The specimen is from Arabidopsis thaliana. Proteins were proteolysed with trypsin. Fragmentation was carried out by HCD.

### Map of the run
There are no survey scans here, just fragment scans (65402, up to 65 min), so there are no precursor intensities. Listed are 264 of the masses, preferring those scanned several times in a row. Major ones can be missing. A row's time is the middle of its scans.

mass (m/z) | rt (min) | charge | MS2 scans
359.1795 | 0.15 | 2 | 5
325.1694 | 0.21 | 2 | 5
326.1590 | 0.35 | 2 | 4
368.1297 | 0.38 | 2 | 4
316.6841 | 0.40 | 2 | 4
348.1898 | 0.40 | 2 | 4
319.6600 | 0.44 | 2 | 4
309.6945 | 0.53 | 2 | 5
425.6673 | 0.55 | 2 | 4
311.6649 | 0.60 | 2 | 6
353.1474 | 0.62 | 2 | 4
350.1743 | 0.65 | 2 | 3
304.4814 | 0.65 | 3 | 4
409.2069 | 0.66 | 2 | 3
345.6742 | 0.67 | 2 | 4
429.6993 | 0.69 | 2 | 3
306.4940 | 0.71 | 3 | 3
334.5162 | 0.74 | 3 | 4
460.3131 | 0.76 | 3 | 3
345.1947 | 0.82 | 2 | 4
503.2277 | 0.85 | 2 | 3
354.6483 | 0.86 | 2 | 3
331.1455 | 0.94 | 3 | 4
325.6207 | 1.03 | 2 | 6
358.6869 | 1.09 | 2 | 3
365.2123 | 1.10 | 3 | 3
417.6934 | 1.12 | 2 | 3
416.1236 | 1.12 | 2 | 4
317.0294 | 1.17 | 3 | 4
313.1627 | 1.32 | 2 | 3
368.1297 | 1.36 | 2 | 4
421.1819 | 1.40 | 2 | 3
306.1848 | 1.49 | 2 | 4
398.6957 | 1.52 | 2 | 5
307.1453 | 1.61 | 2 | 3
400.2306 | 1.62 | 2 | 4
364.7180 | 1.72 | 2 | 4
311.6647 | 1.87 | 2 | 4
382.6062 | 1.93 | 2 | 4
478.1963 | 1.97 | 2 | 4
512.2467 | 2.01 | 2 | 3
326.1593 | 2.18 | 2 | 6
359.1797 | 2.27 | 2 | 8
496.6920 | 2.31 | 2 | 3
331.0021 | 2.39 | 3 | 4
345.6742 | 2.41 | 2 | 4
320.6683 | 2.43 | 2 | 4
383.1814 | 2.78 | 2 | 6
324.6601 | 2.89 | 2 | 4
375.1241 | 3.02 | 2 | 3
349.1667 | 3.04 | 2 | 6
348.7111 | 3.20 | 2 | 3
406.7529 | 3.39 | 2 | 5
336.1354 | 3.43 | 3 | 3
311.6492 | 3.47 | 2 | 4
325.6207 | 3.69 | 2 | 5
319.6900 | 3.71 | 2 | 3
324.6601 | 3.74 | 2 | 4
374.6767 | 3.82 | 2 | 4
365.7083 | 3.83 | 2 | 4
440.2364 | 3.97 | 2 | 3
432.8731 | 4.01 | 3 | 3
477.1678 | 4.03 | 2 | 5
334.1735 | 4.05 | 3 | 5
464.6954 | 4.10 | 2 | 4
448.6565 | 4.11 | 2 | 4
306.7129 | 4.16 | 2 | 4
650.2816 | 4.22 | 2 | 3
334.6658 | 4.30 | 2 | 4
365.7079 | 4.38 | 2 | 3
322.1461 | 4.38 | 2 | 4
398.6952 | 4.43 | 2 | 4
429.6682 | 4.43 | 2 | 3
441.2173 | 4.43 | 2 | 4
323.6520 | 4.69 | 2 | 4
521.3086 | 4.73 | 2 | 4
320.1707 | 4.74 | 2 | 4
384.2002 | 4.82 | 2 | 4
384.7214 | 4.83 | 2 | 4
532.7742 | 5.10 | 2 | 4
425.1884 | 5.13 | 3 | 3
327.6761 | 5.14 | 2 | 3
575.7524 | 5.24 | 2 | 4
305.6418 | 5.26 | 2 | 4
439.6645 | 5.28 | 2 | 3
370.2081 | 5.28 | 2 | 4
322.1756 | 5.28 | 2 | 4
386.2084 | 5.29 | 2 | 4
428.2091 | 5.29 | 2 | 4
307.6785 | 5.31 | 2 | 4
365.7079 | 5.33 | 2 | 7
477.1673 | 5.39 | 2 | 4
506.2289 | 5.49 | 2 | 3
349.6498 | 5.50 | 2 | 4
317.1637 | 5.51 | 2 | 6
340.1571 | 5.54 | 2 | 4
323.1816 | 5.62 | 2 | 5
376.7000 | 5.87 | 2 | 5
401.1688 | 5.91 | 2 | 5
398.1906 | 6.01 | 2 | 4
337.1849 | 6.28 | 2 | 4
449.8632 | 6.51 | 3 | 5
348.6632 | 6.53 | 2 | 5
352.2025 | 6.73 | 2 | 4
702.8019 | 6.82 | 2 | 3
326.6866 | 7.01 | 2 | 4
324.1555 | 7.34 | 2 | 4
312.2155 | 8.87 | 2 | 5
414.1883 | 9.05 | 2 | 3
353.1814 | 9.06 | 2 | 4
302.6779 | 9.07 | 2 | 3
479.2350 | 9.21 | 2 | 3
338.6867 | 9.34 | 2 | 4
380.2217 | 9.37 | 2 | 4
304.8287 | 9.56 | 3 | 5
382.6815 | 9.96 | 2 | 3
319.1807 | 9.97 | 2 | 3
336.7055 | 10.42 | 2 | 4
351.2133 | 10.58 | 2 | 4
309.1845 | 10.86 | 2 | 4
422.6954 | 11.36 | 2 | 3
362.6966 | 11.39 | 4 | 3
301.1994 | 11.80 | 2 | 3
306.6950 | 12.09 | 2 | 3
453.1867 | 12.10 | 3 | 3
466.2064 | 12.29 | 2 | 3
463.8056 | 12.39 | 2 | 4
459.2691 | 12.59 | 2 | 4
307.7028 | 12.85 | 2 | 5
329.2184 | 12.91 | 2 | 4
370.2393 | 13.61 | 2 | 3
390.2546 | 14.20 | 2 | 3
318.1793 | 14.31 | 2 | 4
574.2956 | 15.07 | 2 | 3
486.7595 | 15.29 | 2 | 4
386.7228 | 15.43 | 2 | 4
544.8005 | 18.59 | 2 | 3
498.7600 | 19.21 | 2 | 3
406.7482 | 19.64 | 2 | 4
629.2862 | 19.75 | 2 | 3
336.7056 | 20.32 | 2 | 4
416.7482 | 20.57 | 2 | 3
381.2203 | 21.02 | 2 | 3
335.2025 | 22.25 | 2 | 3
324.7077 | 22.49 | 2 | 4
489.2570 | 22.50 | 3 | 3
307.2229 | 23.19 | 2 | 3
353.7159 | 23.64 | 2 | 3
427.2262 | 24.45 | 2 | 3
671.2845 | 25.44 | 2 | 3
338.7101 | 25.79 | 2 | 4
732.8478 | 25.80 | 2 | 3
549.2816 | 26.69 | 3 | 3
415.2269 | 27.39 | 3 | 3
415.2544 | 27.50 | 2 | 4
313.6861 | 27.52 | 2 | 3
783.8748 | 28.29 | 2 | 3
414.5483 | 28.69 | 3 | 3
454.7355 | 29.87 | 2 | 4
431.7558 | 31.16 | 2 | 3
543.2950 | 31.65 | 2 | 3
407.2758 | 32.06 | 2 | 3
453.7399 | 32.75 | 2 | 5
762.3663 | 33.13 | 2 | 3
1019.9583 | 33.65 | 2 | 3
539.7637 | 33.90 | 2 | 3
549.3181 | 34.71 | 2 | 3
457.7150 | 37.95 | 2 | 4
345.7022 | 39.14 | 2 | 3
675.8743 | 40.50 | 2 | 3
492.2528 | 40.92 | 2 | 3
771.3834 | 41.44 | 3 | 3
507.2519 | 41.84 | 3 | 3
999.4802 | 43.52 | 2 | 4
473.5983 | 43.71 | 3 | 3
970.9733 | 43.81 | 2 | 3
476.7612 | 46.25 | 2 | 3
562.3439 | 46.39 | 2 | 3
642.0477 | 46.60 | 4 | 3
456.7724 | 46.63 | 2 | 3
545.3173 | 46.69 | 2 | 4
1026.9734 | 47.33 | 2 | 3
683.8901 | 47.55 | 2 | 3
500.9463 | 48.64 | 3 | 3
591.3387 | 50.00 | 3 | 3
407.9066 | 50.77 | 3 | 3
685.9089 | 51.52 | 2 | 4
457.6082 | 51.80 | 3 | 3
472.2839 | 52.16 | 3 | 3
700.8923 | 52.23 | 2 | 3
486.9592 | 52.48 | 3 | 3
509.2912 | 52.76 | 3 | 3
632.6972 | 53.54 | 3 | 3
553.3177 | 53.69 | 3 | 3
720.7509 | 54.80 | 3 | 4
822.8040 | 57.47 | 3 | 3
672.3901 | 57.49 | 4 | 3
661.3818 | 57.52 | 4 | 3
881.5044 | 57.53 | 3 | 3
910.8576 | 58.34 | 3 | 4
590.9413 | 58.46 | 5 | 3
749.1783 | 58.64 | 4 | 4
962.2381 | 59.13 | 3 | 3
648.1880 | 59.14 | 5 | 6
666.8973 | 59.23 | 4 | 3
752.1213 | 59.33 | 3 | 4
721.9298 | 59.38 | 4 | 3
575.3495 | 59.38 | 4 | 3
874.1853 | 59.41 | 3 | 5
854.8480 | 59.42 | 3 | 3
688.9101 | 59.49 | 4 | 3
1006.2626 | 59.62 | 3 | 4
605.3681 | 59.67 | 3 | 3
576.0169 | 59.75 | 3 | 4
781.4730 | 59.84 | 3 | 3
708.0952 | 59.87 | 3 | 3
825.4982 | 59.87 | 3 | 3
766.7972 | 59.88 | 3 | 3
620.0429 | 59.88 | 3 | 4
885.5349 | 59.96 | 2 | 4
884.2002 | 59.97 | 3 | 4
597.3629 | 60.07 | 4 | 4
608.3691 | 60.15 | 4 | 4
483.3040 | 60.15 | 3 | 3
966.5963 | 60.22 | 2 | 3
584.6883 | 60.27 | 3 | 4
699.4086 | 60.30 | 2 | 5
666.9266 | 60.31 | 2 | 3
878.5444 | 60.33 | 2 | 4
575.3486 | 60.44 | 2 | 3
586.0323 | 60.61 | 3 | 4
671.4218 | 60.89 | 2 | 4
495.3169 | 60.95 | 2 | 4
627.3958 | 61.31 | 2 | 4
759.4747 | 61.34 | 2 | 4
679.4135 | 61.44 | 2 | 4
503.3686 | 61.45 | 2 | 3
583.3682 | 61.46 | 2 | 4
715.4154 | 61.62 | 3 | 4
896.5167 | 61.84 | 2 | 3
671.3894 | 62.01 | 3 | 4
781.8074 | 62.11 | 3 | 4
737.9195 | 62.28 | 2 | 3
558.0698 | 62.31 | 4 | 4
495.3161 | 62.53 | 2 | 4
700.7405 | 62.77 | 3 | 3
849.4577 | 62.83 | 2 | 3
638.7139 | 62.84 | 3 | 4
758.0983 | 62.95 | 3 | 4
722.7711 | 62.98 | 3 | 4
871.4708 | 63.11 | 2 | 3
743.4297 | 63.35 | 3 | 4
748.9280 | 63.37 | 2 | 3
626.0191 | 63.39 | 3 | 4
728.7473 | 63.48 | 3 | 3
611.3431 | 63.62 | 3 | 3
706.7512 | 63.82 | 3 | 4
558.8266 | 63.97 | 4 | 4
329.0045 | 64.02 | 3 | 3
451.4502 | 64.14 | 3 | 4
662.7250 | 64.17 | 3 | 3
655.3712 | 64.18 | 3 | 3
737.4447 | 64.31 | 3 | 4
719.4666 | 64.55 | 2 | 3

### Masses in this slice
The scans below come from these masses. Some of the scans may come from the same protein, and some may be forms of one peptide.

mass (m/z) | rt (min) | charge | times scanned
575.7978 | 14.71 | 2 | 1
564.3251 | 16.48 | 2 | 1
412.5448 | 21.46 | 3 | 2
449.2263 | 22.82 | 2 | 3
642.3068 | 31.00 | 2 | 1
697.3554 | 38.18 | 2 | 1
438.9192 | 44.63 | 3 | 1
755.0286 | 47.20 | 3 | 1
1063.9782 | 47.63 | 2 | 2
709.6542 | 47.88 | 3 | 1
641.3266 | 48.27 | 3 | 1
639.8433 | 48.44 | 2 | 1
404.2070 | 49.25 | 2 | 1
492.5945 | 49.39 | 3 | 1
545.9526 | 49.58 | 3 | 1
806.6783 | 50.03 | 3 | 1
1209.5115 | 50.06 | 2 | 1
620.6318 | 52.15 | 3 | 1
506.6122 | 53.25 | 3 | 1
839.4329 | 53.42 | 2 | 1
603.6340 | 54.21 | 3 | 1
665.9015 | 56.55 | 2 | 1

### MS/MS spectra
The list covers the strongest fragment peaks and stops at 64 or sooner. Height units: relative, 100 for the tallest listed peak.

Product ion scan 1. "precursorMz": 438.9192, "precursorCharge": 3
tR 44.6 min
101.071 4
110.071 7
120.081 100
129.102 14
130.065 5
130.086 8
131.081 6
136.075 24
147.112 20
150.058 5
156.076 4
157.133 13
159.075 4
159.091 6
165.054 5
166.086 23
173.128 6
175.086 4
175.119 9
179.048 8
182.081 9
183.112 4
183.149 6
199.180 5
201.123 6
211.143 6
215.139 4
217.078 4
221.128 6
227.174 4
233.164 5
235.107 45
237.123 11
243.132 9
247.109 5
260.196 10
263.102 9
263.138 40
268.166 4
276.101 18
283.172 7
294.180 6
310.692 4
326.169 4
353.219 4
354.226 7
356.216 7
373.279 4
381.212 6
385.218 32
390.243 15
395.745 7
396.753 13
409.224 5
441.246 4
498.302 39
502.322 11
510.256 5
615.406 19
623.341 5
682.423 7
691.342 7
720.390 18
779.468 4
Top hit: RIDLPPLESFK (0.99)
Source protein: F-box protein (DUF295) (ATFDB2, Q9SXC7)
Explained peaks: {"imm(F)": 120.081, "y1-H2O": 129.102, "y1-NH3": 130.086, "y1": 147.112, "y2": 294.180, "internal-DLP": 326.169, "y3": 381.212, "b3": 385.218, "y7 2+": 409.224, "b4": 498.302, "y4": 510.256, "y5": 623.341, "y6": 720.390}

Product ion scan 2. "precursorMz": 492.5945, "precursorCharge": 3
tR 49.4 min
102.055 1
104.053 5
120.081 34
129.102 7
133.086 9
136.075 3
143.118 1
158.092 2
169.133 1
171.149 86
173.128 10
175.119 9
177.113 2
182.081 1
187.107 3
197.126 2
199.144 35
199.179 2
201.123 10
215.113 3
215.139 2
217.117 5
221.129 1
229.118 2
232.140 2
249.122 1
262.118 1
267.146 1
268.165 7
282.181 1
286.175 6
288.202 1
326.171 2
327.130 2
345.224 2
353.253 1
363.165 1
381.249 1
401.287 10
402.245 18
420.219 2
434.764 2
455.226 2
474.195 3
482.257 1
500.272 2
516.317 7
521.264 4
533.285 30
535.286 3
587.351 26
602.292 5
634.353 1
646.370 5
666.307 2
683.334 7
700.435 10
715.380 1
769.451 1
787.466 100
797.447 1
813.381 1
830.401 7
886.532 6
Top hit: DLKPDNFLMGLGR (0.90) / DIKPDNFLMGLGR (0.10)
The sequence fits with Ile and with Leu.
Source protein: Casein kinase 1-like protein 12 (CKL12, Q8VYK9) (or a close relative)
Explained peaks (best match): {"imm(M)": 104.053, "imm(F)": 120.081, "y1-NH3": 158.092, "y1": 175.119, "a2": 201.123, "y2-NH3": 215.113, "b2": 229.118, "y2": 232.140, "y5 2+": 267.146, "internal-PDN": 327.130, "y3": 345.224, "y4": 402.245, "internal-KPDN": 455.226, "internal-PDNF": 474.195, "y5": 533.285, "y6": 646.370, "b6-NH3": 666.307, "b6": 683.334, "b7-NH3": 813.381, "b7": 830.401}
Likely also present: VVSIADLIR/2 at m/z 493.31, with b2 199.144, b3 286.175, y2 288.202, y3 401.287, y5 587.351, y6 700.435, y7 787.466, y8 886.532

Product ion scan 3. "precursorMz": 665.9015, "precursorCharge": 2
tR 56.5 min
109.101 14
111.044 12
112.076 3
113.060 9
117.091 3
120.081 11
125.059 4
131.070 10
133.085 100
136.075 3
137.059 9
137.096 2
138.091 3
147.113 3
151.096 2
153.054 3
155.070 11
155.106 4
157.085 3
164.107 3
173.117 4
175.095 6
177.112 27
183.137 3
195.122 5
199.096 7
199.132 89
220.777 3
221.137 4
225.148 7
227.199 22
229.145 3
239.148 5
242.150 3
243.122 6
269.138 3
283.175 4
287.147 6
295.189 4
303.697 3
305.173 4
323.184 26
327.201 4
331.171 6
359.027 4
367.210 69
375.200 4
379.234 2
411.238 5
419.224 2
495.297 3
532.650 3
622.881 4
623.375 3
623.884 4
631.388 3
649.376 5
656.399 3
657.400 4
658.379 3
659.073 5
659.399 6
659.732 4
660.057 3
Top hit: no reliable match

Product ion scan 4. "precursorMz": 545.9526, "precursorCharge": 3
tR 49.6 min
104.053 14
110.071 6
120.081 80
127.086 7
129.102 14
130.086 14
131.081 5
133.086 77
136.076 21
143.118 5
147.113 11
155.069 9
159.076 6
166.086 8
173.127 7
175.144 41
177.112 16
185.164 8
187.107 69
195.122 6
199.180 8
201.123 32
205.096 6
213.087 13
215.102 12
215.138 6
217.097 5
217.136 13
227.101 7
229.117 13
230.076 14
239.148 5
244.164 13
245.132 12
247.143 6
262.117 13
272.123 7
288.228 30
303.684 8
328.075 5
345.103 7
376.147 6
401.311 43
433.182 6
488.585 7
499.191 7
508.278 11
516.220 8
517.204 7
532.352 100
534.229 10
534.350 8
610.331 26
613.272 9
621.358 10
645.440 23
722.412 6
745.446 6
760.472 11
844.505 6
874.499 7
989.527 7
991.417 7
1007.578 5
Top hit: none found

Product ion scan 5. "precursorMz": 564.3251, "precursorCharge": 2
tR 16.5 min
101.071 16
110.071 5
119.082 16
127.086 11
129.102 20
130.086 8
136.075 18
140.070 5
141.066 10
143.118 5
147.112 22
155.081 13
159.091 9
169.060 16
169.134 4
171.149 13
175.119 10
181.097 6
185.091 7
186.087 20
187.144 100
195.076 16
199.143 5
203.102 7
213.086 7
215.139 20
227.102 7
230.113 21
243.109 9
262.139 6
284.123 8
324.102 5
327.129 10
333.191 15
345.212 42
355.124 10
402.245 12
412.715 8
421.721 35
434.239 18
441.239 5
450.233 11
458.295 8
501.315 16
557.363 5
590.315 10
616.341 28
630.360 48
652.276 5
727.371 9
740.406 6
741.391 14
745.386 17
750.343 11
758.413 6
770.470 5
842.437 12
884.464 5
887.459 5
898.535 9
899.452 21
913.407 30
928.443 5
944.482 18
Top hit: TQQNVVIPTK (0.90)
Source protein: Riboflavin synthase (AT9943_LOCUS7240, A0A7G2E9R5)
Explained peaks: {"imm(Q)": 101.071, "y1-H2O": 129.102, "y1-NH3": 130.086, "y1": 147.112, "b2-NH3": 213.086, "b2": 230.113, "y3": 345.212, "y4": 458.295, "y5": 557.363, "y7": 770.470, "y8": 898.535}

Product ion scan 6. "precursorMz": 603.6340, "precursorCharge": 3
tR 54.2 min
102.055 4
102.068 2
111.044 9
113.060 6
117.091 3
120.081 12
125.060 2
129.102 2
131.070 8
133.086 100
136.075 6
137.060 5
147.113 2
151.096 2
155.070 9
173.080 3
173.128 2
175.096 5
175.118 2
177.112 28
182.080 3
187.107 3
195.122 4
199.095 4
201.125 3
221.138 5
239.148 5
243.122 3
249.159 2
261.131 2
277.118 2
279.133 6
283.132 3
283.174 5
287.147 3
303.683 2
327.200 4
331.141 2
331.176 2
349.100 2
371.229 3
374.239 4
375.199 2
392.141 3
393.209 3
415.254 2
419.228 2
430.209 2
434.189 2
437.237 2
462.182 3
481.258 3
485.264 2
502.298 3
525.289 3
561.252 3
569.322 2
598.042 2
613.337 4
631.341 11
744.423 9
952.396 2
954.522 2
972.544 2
Top hit: MC[Carbamidomethyl]GLVFEDLLEQGGLK (0.99)
Source protein: Phosphoserine aminotransferase 1, chloroplastic (PSAT1, Q96255)
Explained peaks: {"imm(E)": 102.055, "imm(F)": 120.081, "y1-H2O": 129.102, "y1": 147.113, "b3": 349.100, "y4": 374.239, "a4": 434.189, "b4": 462.182, "y5": 502.298, "b5": 561.252, "y6": 631.341, "y7": 744.423, "b8": 952.396, "y9-H2O": 954.522, "y9": 972.544}

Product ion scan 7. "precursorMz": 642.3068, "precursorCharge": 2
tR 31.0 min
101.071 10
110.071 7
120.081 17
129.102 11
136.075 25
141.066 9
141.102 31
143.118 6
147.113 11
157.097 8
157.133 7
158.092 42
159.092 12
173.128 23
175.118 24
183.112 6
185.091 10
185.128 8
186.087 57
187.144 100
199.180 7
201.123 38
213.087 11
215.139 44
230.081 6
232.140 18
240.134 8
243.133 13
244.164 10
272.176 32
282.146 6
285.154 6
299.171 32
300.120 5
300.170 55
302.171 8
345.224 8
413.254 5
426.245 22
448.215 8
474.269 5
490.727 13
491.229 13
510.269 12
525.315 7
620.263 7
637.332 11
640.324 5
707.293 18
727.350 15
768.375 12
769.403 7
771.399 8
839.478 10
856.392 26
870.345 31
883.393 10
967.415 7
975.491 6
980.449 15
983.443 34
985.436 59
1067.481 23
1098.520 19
Top hit: NAIEESNGFFR (0.99)
Source protein: Phosphoserine aminotransferase 1, chloroplastic (PSAT1, Q96255)
Explained peaks: {"imm(F)": 120.081, "a2": 158.092, "y1": 175.118, "b2": 186.087, "b3-NH3": 282.146, "b3": 299.171, "y5": 640.324, "y6": 727.350, "y7": 856.392, "y8": 985.436, "y9": 1098.520}

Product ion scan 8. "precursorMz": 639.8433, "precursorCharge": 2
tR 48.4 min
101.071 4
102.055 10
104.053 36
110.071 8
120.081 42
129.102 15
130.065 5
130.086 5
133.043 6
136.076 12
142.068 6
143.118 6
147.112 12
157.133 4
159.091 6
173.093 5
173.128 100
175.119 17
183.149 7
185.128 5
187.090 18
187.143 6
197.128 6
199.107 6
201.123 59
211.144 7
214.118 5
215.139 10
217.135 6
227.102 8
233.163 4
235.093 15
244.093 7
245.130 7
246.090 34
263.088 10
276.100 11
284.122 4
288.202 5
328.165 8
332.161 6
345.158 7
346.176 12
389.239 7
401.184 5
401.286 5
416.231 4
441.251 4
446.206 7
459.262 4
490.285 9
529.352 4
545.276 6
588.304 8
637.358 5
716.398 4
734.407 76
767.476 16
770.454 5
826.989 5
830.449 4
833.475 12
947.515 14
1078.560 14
Top hit: SLMNVPFTLEK (0.99)
Source protein: Phosphoserine aminotransferase 1, chloroplastic (PSAT1, Q96255) (or a close relative)
Explained peaks: {"imm(E)": 102.055, "imm(M)": 104.053, "imm(F)": 120.081, "y1-H2O": 129.102, "y1-NH3": 130.086, "y1": 147.112, "a2": 173.128, "internal-TL-CO": 187.143, "internal-VP": 197.128, "b2": 201.123, "internal-NV": 214.118, "internal-TL": 215.139, "internal-LM-CO": 217.135, "internal-LM": 245.130, "internal-MN": 246.090, "internal-PFT-H2O": 328.165, "b3": 332.161, "internal-MNV": 345.158, "internal-PFT": 346.176, "y3": 389.239, "b4": 446.206, "internal-PFTL": 459.262, "y4": 490.285, "b5": 545.276, "internal-PFTLE": 588.304, "y5": 637.358, "y6-H2O": 716.398, "y6": 734.407, "y7": 833.475, "y8": 947.515, "y9": 1078.560}

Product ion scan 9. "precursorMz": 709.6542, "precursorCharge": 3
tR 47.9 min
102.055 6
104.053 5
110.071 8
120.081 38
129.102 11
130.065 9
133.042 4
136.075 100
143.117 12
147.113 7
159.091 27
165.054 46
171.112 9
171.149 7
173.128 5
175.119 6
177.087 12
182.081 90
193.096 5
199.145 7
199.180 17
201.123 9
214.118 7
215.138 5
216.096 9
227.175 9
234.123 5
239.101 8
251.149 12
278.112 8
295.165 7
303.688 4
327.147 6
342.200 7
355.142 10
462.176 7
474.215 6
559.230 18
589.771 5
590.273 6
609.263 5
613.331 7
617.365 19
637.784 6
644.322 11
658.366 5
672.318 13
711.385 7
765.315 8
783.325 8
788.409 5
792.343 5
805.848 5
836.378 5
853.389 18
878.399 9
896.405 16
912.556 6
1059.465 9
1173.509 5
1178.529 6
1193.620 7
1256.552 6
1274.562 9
Top hit: IHDENSSLYNTPPC[Carbamidomethyl]FGIY (0.99)
Source protein: Phosphoserine aminotransferase 1, chloroplastic (PSAT1, Q96255) (or a close relative)
Explained peaks: {"imm(E)": 102.055, "imm(H)": 110.071, "imm(F)": 120.081, "imm(C(cam))": 133.042, "imm(Y)": 136.075, "internal-GI-CO": 143.117, "internal-GI": 171.112, "internal-SL-CO": 173.128, "y1": 182.081, "internal-SL": 201.123, "internal-NT": 216.096, "b2": 251.149, "internal-YN": 278.112, "y2": 295.165, "internal-PPC[Carbamidomethyl]": 355.142, "internal-PC[Carbamidomethyl]FG": 462.176, "internal-PPC[Carbamidomethyl]FG": 559.230, "b5": 609.263, "b11 2+": 637.784, "internal-PPC[Carbamidomethyl]FGI": 672.318, "b7-H2O": 765.315, "b7": 783.325, "b14-H2O 2+": 805.848, "y7": 853.389, "b8-H2O": 878.399, "b8": 896.405, "b9": 1059.465, "b10": 1173.509, "b11-H2O": 1256.552, "b11": 1274.562}

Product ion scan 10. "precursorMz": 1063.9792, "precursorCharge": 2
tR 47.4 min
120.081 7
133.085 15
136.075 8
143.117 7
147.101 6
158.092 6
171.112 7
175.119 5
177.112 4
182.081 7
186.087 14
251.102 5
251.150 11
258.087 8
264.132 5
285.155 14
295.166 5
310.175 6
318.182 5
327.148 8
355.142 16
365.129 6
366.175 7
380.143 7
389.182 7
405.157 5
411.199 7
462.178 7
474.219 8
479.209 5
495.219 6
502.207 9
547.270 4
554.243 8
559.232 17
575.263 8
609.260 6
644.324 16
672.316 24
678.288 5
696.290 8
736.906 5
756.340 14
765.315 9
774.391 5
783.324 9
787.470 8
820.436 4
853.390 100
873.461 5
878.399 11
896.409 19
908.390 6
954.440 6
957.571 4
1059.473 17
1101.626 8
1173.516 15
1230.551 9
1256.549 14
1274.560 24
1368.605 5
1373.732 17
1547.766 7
The same neutral mass as scan 9, in a different charge state. Shared peaks include scan 9's b7, b8, b9, b10, b11, y1, y2 and y7.
Top hit: IHDENSSLYNTPPC[Carbamidomethyl]FGIY (0.99)
Source protein: Phosphoserine aminotransferase 1, chloroplastic (PSAT1, Q96255) (or a close relative)
Explained peaks: {"imm(F)": 120.081, "imm(Y)": 136.075, "internal-GI-CO": 143.117, "internal-GI": 171.112, "y1": 182.081, "b2": 251.150, "y2": 295.166, "internal-FGI": 318.182, "internal-PPC[Carbamidomethyl]": 355.142, "internal-C[Carbamidomethyl]FG": 365.129, "b3": 366.175, "internal-PC[Carbamidomethyl]F": 405.157, "internal-PC[Carbamidomethyl]FG": 462.178, "b4": 495.219, "internal-PPC[Carbamidomethyl]F": 502.207, "internal-PPC[Carbamidomethyl]FG": 559.232, "internal-PC[Carbamidomethyl]FGI": 575.263, "b5": 609.260, "internal-PPC[Carbamidomethyl]FGI": 672.316, "b6-H2O": 678.288, "b6": 696.290, "y6": 756.340, "b7-H2O": 765.315, "b7": 783.324, "y7": 853.390, "b8-H2O": 878.399, "b8": 896.409, "b16-NH3 2+": 908.390, "y8": 954.440, "b9": 1059.473, "b10": 1173.516, "b11-H2O": 1256.549, "b11": 1274.560}

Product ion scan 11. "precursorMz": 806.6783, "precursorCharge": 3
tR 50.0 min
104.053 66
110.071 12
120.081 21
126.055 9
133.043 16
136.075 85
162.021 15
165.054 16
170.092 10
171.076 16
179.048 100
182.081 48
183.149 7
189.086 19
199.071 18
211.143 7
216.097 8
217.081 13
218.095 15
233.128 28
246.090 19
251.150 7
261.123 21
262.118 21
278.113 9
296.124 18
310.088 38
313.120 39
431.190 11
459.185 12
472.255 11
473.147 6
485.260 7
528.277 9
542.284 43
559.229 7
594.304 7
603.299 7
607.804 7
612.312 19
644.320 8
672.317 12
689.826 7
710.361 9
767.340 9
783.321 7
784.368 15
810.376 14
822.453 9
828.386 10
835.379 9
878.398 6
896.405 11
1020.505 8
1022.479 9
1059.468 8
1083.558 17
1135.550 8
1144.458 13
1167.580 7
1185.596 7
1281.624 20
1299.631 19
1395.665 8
Relative to scan 10, this peptide measures about 291.07 Da heavier. Recurring here: that scan's b2, b7, b8 and b9. Moved by the same mass: that scan's y1 to 473.147 (y3 here), y7 to 1144.458 (y9 here).
Top hit: IHDENSSLYNTPPC[Carbamidomethyl]FGIYMC[Carbamidomethyl] (0.90)
Source protein: Phosphoserine aminotransferase 1, chloroplastic (PSAT1, Q96255) (or a close relative)
Explained peaks: {"imm(M)": 104.053, "imm(H)": 110.071, "imm(F)": 120.081, "imm(C(cam))": 133.043, "imm(Y)": 136.075, "y1": 179.048, "b2": 251.150, "b5-H2O 2+": 296.124, "y2": 310.088, "y3": 473.147, "internal-PPC[Carbamidomethyl]FG": 559.229, "internal-PPC[Carbamidomethyl]FGI": 672.317, "b7": 783.321, "b8-H2O": 878.398, "b8": 896.405, "b9": 1059.468, "y9": 1144.458}

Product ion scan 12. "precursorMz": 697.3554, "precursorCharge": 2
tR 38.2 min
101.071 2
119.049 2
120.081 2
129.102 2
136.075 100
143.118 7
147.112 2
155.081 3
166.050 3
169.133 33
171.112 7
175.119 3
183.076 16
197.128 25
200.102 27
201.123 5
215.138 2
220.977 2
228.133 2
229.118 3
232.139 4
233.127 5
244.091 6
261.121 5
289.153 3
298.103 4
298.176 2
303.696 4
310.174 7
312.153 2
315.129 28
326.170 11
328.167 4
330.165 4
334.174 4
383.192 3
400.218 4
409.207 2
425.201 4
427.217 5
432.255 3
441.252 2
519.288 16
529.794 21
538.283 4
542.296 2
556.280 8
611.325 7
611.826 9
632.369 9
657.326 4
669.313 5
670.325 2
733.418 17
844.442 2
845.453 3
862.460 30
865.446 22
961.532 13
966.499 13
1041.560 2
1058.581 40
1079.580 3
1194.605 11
Top hit: AQDITPVMLDYK (0.99)
Source protein: Phosphoserine aminotransferase 1, chloroplastic (PSAT1, Q96255)
Explained peaks: {"imm(Q)": 101.071, "y1-H2O": 129.102, "imm(Y)": 136.075, "y1": 147.112, "b2-NH3": 183.076, "b2": 200.102, "b3-NH3": 298.103, "internal-TPV": 298.176, "y2": 310.174, "internal-DIT-H2O": 312.153, "b3": 315.129, "internal-PVM": 328.167, "internal-DIT": 330.165, "y3": 425.201, "internal-DITP": 427.217, "internal-PVML": 441.252, "y4": 538.283, "internal-PVMLD": 556.280, "y7": 865.446, "y8": 966.499, "y9": 1079.580, "y10": 1194.605}

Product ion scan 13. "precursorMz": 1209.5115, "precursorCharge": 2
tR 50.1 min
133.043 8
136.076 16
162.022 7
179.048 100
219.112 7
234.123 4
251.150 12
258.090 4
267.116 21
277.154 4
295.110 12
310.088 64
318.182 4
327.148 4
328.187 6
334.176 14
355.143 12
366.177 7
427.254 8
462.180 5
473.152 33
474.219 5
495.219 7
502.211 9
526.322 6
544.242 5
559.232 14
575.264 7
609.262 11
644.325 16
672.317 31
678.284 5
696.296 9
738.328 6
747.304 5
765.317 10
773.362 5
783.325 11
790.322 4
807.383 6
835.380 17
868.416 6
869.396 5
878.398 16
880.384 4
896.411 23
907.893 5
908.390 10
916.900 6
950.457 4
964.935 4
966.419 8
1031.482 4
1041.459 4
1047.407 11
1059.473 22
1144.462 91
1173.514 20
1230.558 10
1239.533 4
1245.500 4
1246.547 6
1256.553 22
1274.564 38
The same neutral mass as scan 11, in a different charge state and at about the same time. The peaks in common include scan 11's b2, b7, b8, b9, y1, y2, y3 and y9.
Top hit: IHDENSSLYNTPPC[Carbamidomethyl]FGIYMC[Carbamidomethyl] (0.99)
Source protein: Phosphoserine aminotransferase 1, chloroplastic (PSAT1, Q96255) (or a close relative)
Explained peaks: {"imm(C(cam))": 133.043, "imm(Y)": 136.076, "y1": 179.048, "b2": 251.150, "internal-PC[Carbamidomethyl]": 258.090, "internal-YM-CO": 267.116, "internal-LY": 277.154, "internal-YM": 295.110, "y2": 310.088, "internal-FGI": 318.182, "internal-GIY": 334.176, "internal-PPC[Carbamidomethyl]": 355.143, "b3": 366.177, "internal-PC[Carbamidomethyl]FG": 462.180, "y3": 473.152, "b4": 495.219, "internal-PPC[Carbamidomethyl]F": 502.211, "internal-PPC[Carbamidomethyl]FG": 559.232, "internal-PC[Carbamidomethyl]FGI": 575.264, "b5": 609.262, "internal-PPC[Carbamidomethyl]FGI": 672.317, "b6-H2O": 678.284, "b6": 696.296, "internal-PC[Carbamidomethyl]FGIY": 738.328, "b7-H2O": 765.317, "b7": 783.325, "y6": 790.322, "a8": 868.416, "b8-H2O": 878.398, "b8": 896.411, "b16-H2O 2+": 907.893, "b16-NH3 2+": 908.390, "b16 2+": 916.900, "b17-NH3 2+": 964.935, "a9": 1031.482, "b9-H2O": 1041.459, "y8": 1047.407, "b9": 1059.473, "y9": 1144.462, "b10": 1173.514, "y10": 1245.500, "b11-H2O": 1256.553, "b11": 1274.564}

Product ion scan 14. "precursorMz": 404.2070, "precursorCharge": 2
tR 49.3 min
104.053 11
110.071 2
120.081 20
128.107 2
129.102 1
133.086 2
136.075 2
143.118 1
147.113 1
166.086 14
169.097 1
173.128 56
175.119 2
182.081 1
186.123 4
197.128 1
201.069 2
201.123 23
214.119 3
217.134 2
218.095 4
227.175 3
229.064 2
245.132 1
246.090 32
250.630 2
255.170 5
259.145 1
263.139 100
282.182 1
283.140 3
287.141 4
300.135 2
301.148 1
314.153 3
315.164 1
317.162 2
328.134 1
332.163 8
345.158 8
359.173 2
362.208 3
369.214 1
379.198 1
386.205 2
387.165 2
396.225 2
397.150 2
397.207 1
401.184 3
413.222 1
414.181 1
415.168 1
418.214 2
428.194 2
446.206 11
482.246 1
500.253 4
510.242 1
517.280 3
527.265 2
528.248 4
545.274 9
Against scan 8, this peptide measures about 471.27 Da lighter. The peaks in common include scan 8's b2, b3, b4 and b5. Moved by the same mass: scan 8's y5 to 166.086 (y1 here), y6 to 263.139 (y2 here), y7 to 362.208 (y3 here).
Top hit: SLMNVPF (0.95)
Source protein: Phosphoserine aminotransferase 1, chloroplastic (PSAT1, Q96255) (or a close relative)
Explained peaks: {"imm(M)": 104.053, "imm(F)": 120.081, "y1": 166.086, "a2": 173.128, "internal-NV-CO": 186.123, "internal-VP": 197.128, "b2": 201.123, "internal-NV": 214.119, "internal-LM-CO": 217.134, "internal-MN-CO": 218.095, "internal-LM": 245.132, "internal-MN": 246.090, "y2": 263.139, "b3-H2O": 314.153, "b3": 332.163, "internal-MNV": 345.158, "internal-LMN": 359.173, "y3": 362.208, "a4": 418.214, "b4-H2O": 428.194, "b4": 446.206, "a5": 517.280, "b5-H2O": 527.265, "b5-NH3": 528.248, "b5": 545.274}

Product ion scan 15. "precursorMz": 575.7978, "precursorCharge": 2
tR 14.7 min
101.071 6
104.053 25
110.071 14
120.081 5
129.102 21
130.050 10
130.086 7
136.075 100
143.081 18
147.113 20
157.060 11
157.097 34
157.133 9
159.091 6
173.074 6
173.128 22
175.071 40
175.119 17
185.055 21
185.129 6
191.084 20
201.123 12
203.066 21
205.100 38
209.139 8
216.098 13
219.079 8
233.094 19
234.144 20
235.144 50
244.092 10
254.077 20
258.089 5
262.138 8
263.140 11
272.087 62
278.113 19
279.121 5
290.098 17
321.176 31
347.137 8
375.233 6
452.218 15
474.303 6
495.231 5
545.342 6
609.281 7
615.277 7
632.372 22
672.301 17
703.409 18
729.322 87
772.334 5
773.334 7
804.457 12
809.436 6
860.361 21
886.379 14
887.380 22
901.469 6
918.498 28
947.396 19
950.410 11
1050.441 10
Top hit: M[Oxidation]AQTAKESLR (0.90)
Source protein: Putative retroelement pol polyprotein (At2g15410, Q9SJP0)
Explained peaks: {"imm(Q)": 101.071, "imm(M)": 104.053, "y1": 175.119, "a2": 191.084, "b2": 219.079, "b3": 347.137, "y3": 375.233, "y5": 632.372, "y6": 703.409, "y7": 804.457}

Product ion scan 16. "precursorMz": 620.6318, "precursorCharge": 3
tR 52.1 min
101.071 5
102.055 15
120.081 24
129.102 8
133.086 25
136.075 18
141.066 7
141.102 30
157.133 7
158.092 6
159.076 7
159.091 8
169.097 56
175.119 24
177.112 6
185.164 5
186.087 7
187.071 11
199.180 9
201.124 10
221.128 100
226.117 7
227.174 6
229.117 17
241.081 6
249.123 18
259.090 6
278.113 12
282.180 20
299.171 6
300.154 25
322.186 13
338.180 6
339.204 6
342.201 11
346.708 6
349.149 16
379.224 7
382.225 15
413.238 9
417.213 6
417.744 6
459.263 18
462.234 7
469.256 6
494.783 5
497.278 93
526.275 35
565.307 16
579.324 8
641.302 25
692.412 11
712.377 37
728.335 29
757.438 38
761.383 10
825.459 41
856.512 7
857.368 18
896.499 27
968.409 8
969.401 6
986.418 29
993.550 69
Top hit: ADLLYNAIEESN[Deamidated]GFFR (0.99)
Source protein: Phosphoserine aminotransferase 1, chloroplastic (PSAT1, Q96255)
Explained peaks: {"imm(E)": 102.055, "imm(F)": 120.081, "imm(Y)": 136.075, "y1-NH3": 158.092, "a2": 159.076, "y1": 175.119, "b2": 187.071, "internal-NAI": 299.171, "b3": 300.154, "y2": 322.186, "internal-DLL": 342.201, "internal-YNA": 349.149, "b4": 413.238, "internal-LYNA": 462.234, "y3": 469.256, "y4": 526.275, "y5": 641.302, "y6": 728.335, "b7": 761.383, "y7": 857.368, "y8-H2O": 968.409, "y8-NH3": 969.401, "y8": 986.418}

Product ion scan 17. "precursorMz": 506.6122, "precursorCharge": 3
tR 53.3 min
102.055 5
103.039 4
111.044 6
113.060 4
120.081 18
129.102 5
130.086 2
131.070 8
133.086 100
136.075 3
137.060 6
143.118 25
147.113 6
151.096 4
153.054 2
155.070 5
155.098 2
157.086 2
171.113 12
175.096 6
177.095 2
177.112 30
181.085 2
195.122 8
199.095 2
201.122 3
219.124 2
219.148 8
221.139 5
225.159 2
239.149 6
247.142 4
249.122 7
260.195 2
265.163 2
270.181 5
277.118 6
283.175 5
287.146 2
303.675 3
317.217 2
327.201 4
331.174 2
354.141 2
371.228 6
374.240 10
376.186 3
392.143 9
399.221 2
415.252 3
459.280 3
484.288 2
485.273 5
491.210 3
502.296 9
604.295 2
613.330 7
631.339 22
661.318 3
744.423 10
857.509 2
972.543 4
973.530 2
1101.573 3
Against scan 6, this peptide measures about 291.07 Da lighter. Shared peaks include scan 6's y1, y4, y5, y6, y7 and y9. Shifted by that mass: that scan's b4 to 171.113 (b2 here), b5 to 270.181 (b3 here), b8 to 661.318 (b6 here).
Top hit: GLVFEDLLEQGGLK (0.99)
Source protein: Phosphoserine aminotransferase 1, chloroplastic (PSAT1, Q96255)
Explained peaks: {"imm(E)": 102.055, "imm(F)": 120.081, "y1-H2O": 129.102, "y1-NH3": 130.086, "a2": 143.118, "y1": 147.113, "b2": 171.113, "y2": 260.195, "b3": 270.181, "y3": 317.217, "y4": 374.240, "internal-VFE": 376.186, "internal-FED": 392.143, "y5-NH3": 485.273, "internal-VFED": 491.210, "y5": 502.296, "y6-H2O": 613.330, "y6": 631.339, "b6": 661.318, "y7": 744.423, "y8": 857.509, "y9": 972.543, "y10": 1101.573}

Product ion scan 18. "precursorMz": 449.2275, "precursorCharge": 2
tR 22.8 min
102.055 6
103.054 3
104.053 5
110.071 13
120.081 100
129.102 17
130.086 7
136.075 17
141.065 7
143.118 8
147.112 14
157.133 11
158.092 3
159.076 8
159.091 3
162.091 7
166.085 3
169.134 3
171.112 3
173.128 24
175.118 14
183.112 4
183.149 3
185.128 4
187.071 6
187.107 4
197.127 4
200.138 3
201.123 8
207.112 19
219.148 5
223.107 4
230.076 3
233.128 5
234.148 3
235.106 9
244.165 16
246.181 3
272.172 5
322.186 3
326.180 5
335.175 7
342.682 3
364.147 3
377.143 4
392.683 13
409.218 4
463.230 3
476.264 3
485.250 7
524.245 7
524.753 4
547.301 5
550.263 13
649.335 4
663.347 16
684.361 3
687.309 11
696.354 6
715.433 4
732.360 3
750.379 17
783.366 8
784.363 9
Top hit: IPYDSFR (0.98)
Source protein: tRNA dimethylallyltransferase 9 (IPT9, Q9C5J6)
Explained peaks: {"imm(F)": 120.081, "imm(Y)": 136.075, "y1-NH3": 158.092, "y1": 175.118, "a2": 183.149, "y2": 322.186, "y6 2+": 392.683, "y3": 409.218, "y4": 524.245, "y5": 687.309, "y6": 784.363}
Likely also present: FSLSQGMK/2 at m/z 449.23, with y1 147.112, b2 235.106, y3 335.175, y4 463.230, y5 550.263, y6 663.347, y7 750.379

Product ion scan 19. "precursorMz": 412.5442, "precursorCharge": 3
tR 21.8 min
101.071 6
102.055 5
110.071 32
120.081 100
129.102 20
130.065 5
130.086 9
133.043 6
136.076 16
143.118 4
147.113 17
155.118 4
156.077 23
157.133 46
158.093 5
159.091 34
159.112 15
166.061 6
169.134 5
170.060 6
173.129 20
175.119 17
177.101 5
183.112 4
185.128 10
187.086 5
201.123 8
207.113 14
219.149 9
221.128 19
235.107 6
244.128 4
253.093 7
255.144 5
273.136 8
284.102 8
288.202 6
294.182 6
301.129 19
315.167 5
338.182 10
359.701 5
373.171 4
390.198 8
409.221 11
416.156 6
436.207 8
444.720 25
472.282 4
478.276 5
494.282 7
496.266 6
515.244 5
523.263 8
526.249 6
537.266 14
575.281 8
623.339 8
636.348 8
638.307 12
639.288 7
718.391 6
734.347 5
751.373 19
Top hit: ALYHDLNAYR (0.99)
Source protein: Serine/threonine-protein kinase BSK6 (BSK6, Q9M324) (or a close relative)
Explained peaks: {"imm(H)": 110.071, "imm(Y)": 136.076, "a2": 157.133, "y1-NH3": 158.093, "y1": 175.119, "b2": 185.128, "y2": 338.182, "y3": 409.221, "internal-YHD": 416.156, "y7-NH3 2+": 436.207, "y7 2+": 444.720, "y4": 523.263, "y8 2+": 526.249, "y5": 636.348, "y6-NH3": 734.347, "y6": 751.373}
Likely also present: KDAEAWFNEK/3 at m/z 413.20, with y1 147.113, b2 244.128, b3 315.167, y3 390.198, b5 515.244, y4 537.266

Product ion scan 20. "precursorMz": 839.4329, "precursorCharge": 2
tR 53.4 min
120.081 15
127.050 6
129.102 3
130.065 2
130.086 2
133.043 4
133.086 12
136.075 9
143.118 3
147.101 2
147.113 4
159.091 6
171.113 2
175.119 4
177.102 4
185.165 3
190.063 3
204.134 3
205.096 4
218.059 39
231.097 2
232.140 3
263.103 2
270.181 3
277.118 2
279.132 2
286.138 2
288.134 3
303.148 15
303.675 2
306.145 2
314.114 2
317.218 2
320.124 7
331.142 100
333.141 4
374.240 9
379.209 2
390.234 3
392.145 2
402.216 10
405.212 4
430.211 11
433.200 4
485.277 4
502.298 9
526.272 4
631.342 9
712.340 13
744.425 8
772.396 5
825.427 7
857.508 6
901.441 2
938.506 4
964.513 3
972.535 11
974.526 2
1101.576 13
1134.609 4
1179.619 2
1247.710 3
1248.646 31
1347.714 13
Relative to scan 6, this peptide measures about 131.03 Da lighter. Recurring here: that scan's y1, y4, y5, y6, y7 and y9.
Top hit: C[Carbamidomethyl]GLVFEDLLEQGGLK (0.99)
Source protein: Phosphoserine aminotransferase 1, chloroplastic (PSAT1, Q96255)
Explained peaks: {"imm(F)": 120.081, "y1-H2O": 129.102, "y1-NH3": 130.086, "a1": 133.043, "internal-GL-CO": 143.118, "y1": 147.113, "internal-GL": 171.113, "a2": 190.063, "b2": 218.059, "internal-GLV": 270.181, "internal-FE": 277.118, "a3": 303.148, "y3": 317.218, "b3": 331.142, "y4": 374.240, "internal-FED": 392.145, "a4": 402.216, "b4": 430.211, "y5": 502.298, "y6": 631.342, "y7": 744.425, "y8": 857.508, "y9": 972.535, "y10": 1101.576, "y11": 1248.646, "y12": 1347.714}

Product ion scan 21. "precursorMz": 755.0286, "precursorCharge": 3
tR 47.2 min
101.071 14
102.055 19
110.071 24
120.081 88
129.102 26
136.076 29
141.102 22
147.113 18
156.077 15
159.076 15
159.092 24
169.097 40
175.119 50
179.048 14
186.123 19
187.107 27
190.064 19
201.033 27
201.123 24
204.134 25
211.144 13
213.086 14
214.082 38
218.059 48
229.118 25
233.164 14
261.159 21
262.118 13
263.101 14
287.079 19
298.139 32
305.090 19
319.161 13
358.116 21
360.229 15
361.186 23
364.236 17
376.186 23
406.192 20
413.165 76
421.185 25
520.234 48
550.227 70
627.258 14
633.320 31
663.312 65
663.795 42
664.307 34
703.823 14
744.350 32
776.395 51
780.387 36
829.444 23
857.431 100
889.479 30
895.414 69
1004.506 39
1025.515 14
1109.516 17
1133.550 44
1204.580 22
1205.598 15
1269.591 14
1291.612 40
Top hit: LLHYC[Carbamidomethyl]GLPAEDVDFINSDGK (0.99)
Source protein: Delta-1-pyrroline-5-carboxylate dehydrogenase 12A1, mitochondrial (ALDH12A1, Q8VZC3)
Explained peaks: {"imm(E)": 102.055, "imm(H)": 110.071, "imm(F)": 120.081, "y1-H2O": 129.102, "imm(Y)": 136.076, "y1": 147.113, "y2-H2O": 186.123, "y2-NH3": 187.107, "y2": 204.134, "internal-PAE": 298.139, "y3": 319.161, "b3": 364.236, "internal-DFI": 376.186, "y4": 406.192, "internal-PAED": 413.165, "y5": 520.234, "internal-PAEDVD": 627.258, "y6": 633.320, "y13 2+": 703.823, "b6": 744.350, "y7": 780.387, "b7": 857.431, "y8": 895.414, "b9": 1025.515, "y10": 1109.516, "b11": 1269.591}
Likely also present: GC[Carbamidomethyl]SAEDLLLEMDR/2 at m/z 754.84, with y1 175.119, b2 218.059, b3 305.090, y3 421.185, y4 550.227, y5 663.312, y6 776.395, y7 889.479, y8 1004.506, y9 1133.550, y10 1204.580, y11 1291.612

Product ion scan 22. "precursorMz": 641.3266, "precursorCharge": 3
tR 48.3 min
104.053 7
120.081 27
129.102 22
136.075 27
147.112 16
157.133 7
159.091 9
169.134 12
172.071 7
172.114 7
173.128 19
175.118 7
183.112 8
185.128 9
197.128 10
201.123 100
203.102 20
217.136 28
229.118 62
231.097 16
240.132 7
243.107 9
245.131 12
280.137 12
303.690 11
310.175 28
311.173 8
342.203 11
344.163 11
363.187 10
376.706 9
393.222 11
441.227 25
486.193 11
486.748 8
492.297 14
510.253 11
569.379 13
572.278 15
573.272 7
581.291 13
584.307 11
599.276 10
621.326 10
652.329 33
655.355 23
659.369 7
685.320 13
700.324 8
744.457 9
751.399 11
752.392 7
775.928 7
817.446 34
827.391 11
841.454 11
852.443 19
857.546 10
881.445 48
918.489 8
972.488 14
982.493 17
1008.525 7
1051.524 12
Top hit: DLIGNAQDITPVM[Oxidation]LDYK (0.99)
Source protein: Phosphoserine aminotransferase 1, chloroplastic (PSAT1, Q96255)
Explained peaks: {"imm(M)": 104.053, "y1-H2O": 129.102, "imm(Y)": 136.075, "y1": 147.112, "a2": 201.123, "b2": 229.118, "internal-GNA": 243.107, "y2": 310.175, "b3": 342.203, "internal-PVM[Oxidation]": 344.163, "y7 2+": 441.227, "internal-PVM[Oxidation]LD": 572.278, "b6": 584.307, "y5-CH4SO": 621.326, "y5": 685.320, "y7-CH4SO": 817.446, "b8": 827.391, "y7": 881.445, "y8-CH4SO": 918.489, "y8": 982.493}

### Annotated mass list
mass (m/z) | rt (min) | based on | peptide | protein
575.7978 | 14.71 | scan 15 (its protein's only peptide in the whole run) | M[Oxidation]AQTAKESLR | Putative retroelement pol polyprotein (Q9SJP0) (rests on one peptide)
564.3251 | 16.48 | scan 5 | TQQNVVIPTK | Riboflavin synthase (A0A7G2E9R5)
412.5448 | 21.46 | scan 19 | ALYHDLNAYR | BSK6 (or a close relative)
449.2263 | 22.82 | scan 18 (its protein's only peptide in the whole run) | IPYDSFR | IPT9 (rests on one peptide)
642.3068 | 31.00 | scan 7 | NAIEESNGFFR | PSAT1
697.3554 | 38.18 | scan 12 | AQDITPVMLDYK | PSAT1
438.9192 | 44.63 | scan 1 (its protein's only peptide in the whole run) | RIDLPPLESFK | ATFDB2 (rests on one peptide)
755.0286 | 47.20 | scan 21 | LLHYC[Carbamidomethyl]GLPAEDVDFINSDGK | ALDH12A1
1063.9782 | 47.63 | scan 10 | IHDENSSLYNTPPC[Carbamidomethyl]FGIY | PSAT1 (or a close relative)
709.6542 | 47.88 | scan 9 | IHDENSSLYNTPPC[Carbamidomethyl]FGIY | PSAT1 (or a close relative)
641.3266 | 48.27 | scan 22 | DLIGNAQDITPVM[Oxidation]LDYK | PSAT1
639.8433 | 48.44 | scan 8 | SLMNVPFTLEK | PSAT1 (or a close relative)
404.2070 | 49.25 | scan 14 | SLMNVPF | PSAT1 (or a close relative)
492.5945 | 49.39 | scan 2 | DLKPDNFLMGLGR | CKL12 (or a close relative)
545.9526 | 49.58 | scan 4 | unknown | -
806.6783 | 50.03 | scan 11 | IHDENSSLYNTPPC[Carbamidomethyl]FGIYMC[Carbamidomethyl] | PSAT1 (or a close relative)
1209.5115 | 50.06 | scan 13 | IHDENSSLYNTPPC[Carbamidomethyl]FGIYMC[Carbamidomethyl] | PSAT1 (or a close relative)
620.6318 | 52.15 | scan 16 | ADLLYNAIEESN[Deamidated]GFFR | PSAT1
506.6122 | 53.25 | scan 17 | GLVFEDLLEQGGLK | PSAT1
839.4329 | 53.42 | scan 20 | C[Carbamidomethyl]GLVFEDLLEQGGLK | PSAT1
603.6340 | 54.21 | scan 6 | MC[Carbamidomethyl]GLVFEDLLEQGGLK | PSAT1
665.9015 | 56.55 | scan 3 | unknown | -

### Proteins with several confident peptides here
- Scans 6, 7, 8, 9, 10, 11, 12, 13, 14, 16, 17, 20 and 22: 11 peptides of Phosphoserine aminotransferase 1, chloroplastic (PSAT1, Q96255). These scans cover residues 280-330, 340-355 and 364-374 of its 430 residues. 4 of the peptides could also come from a close relative.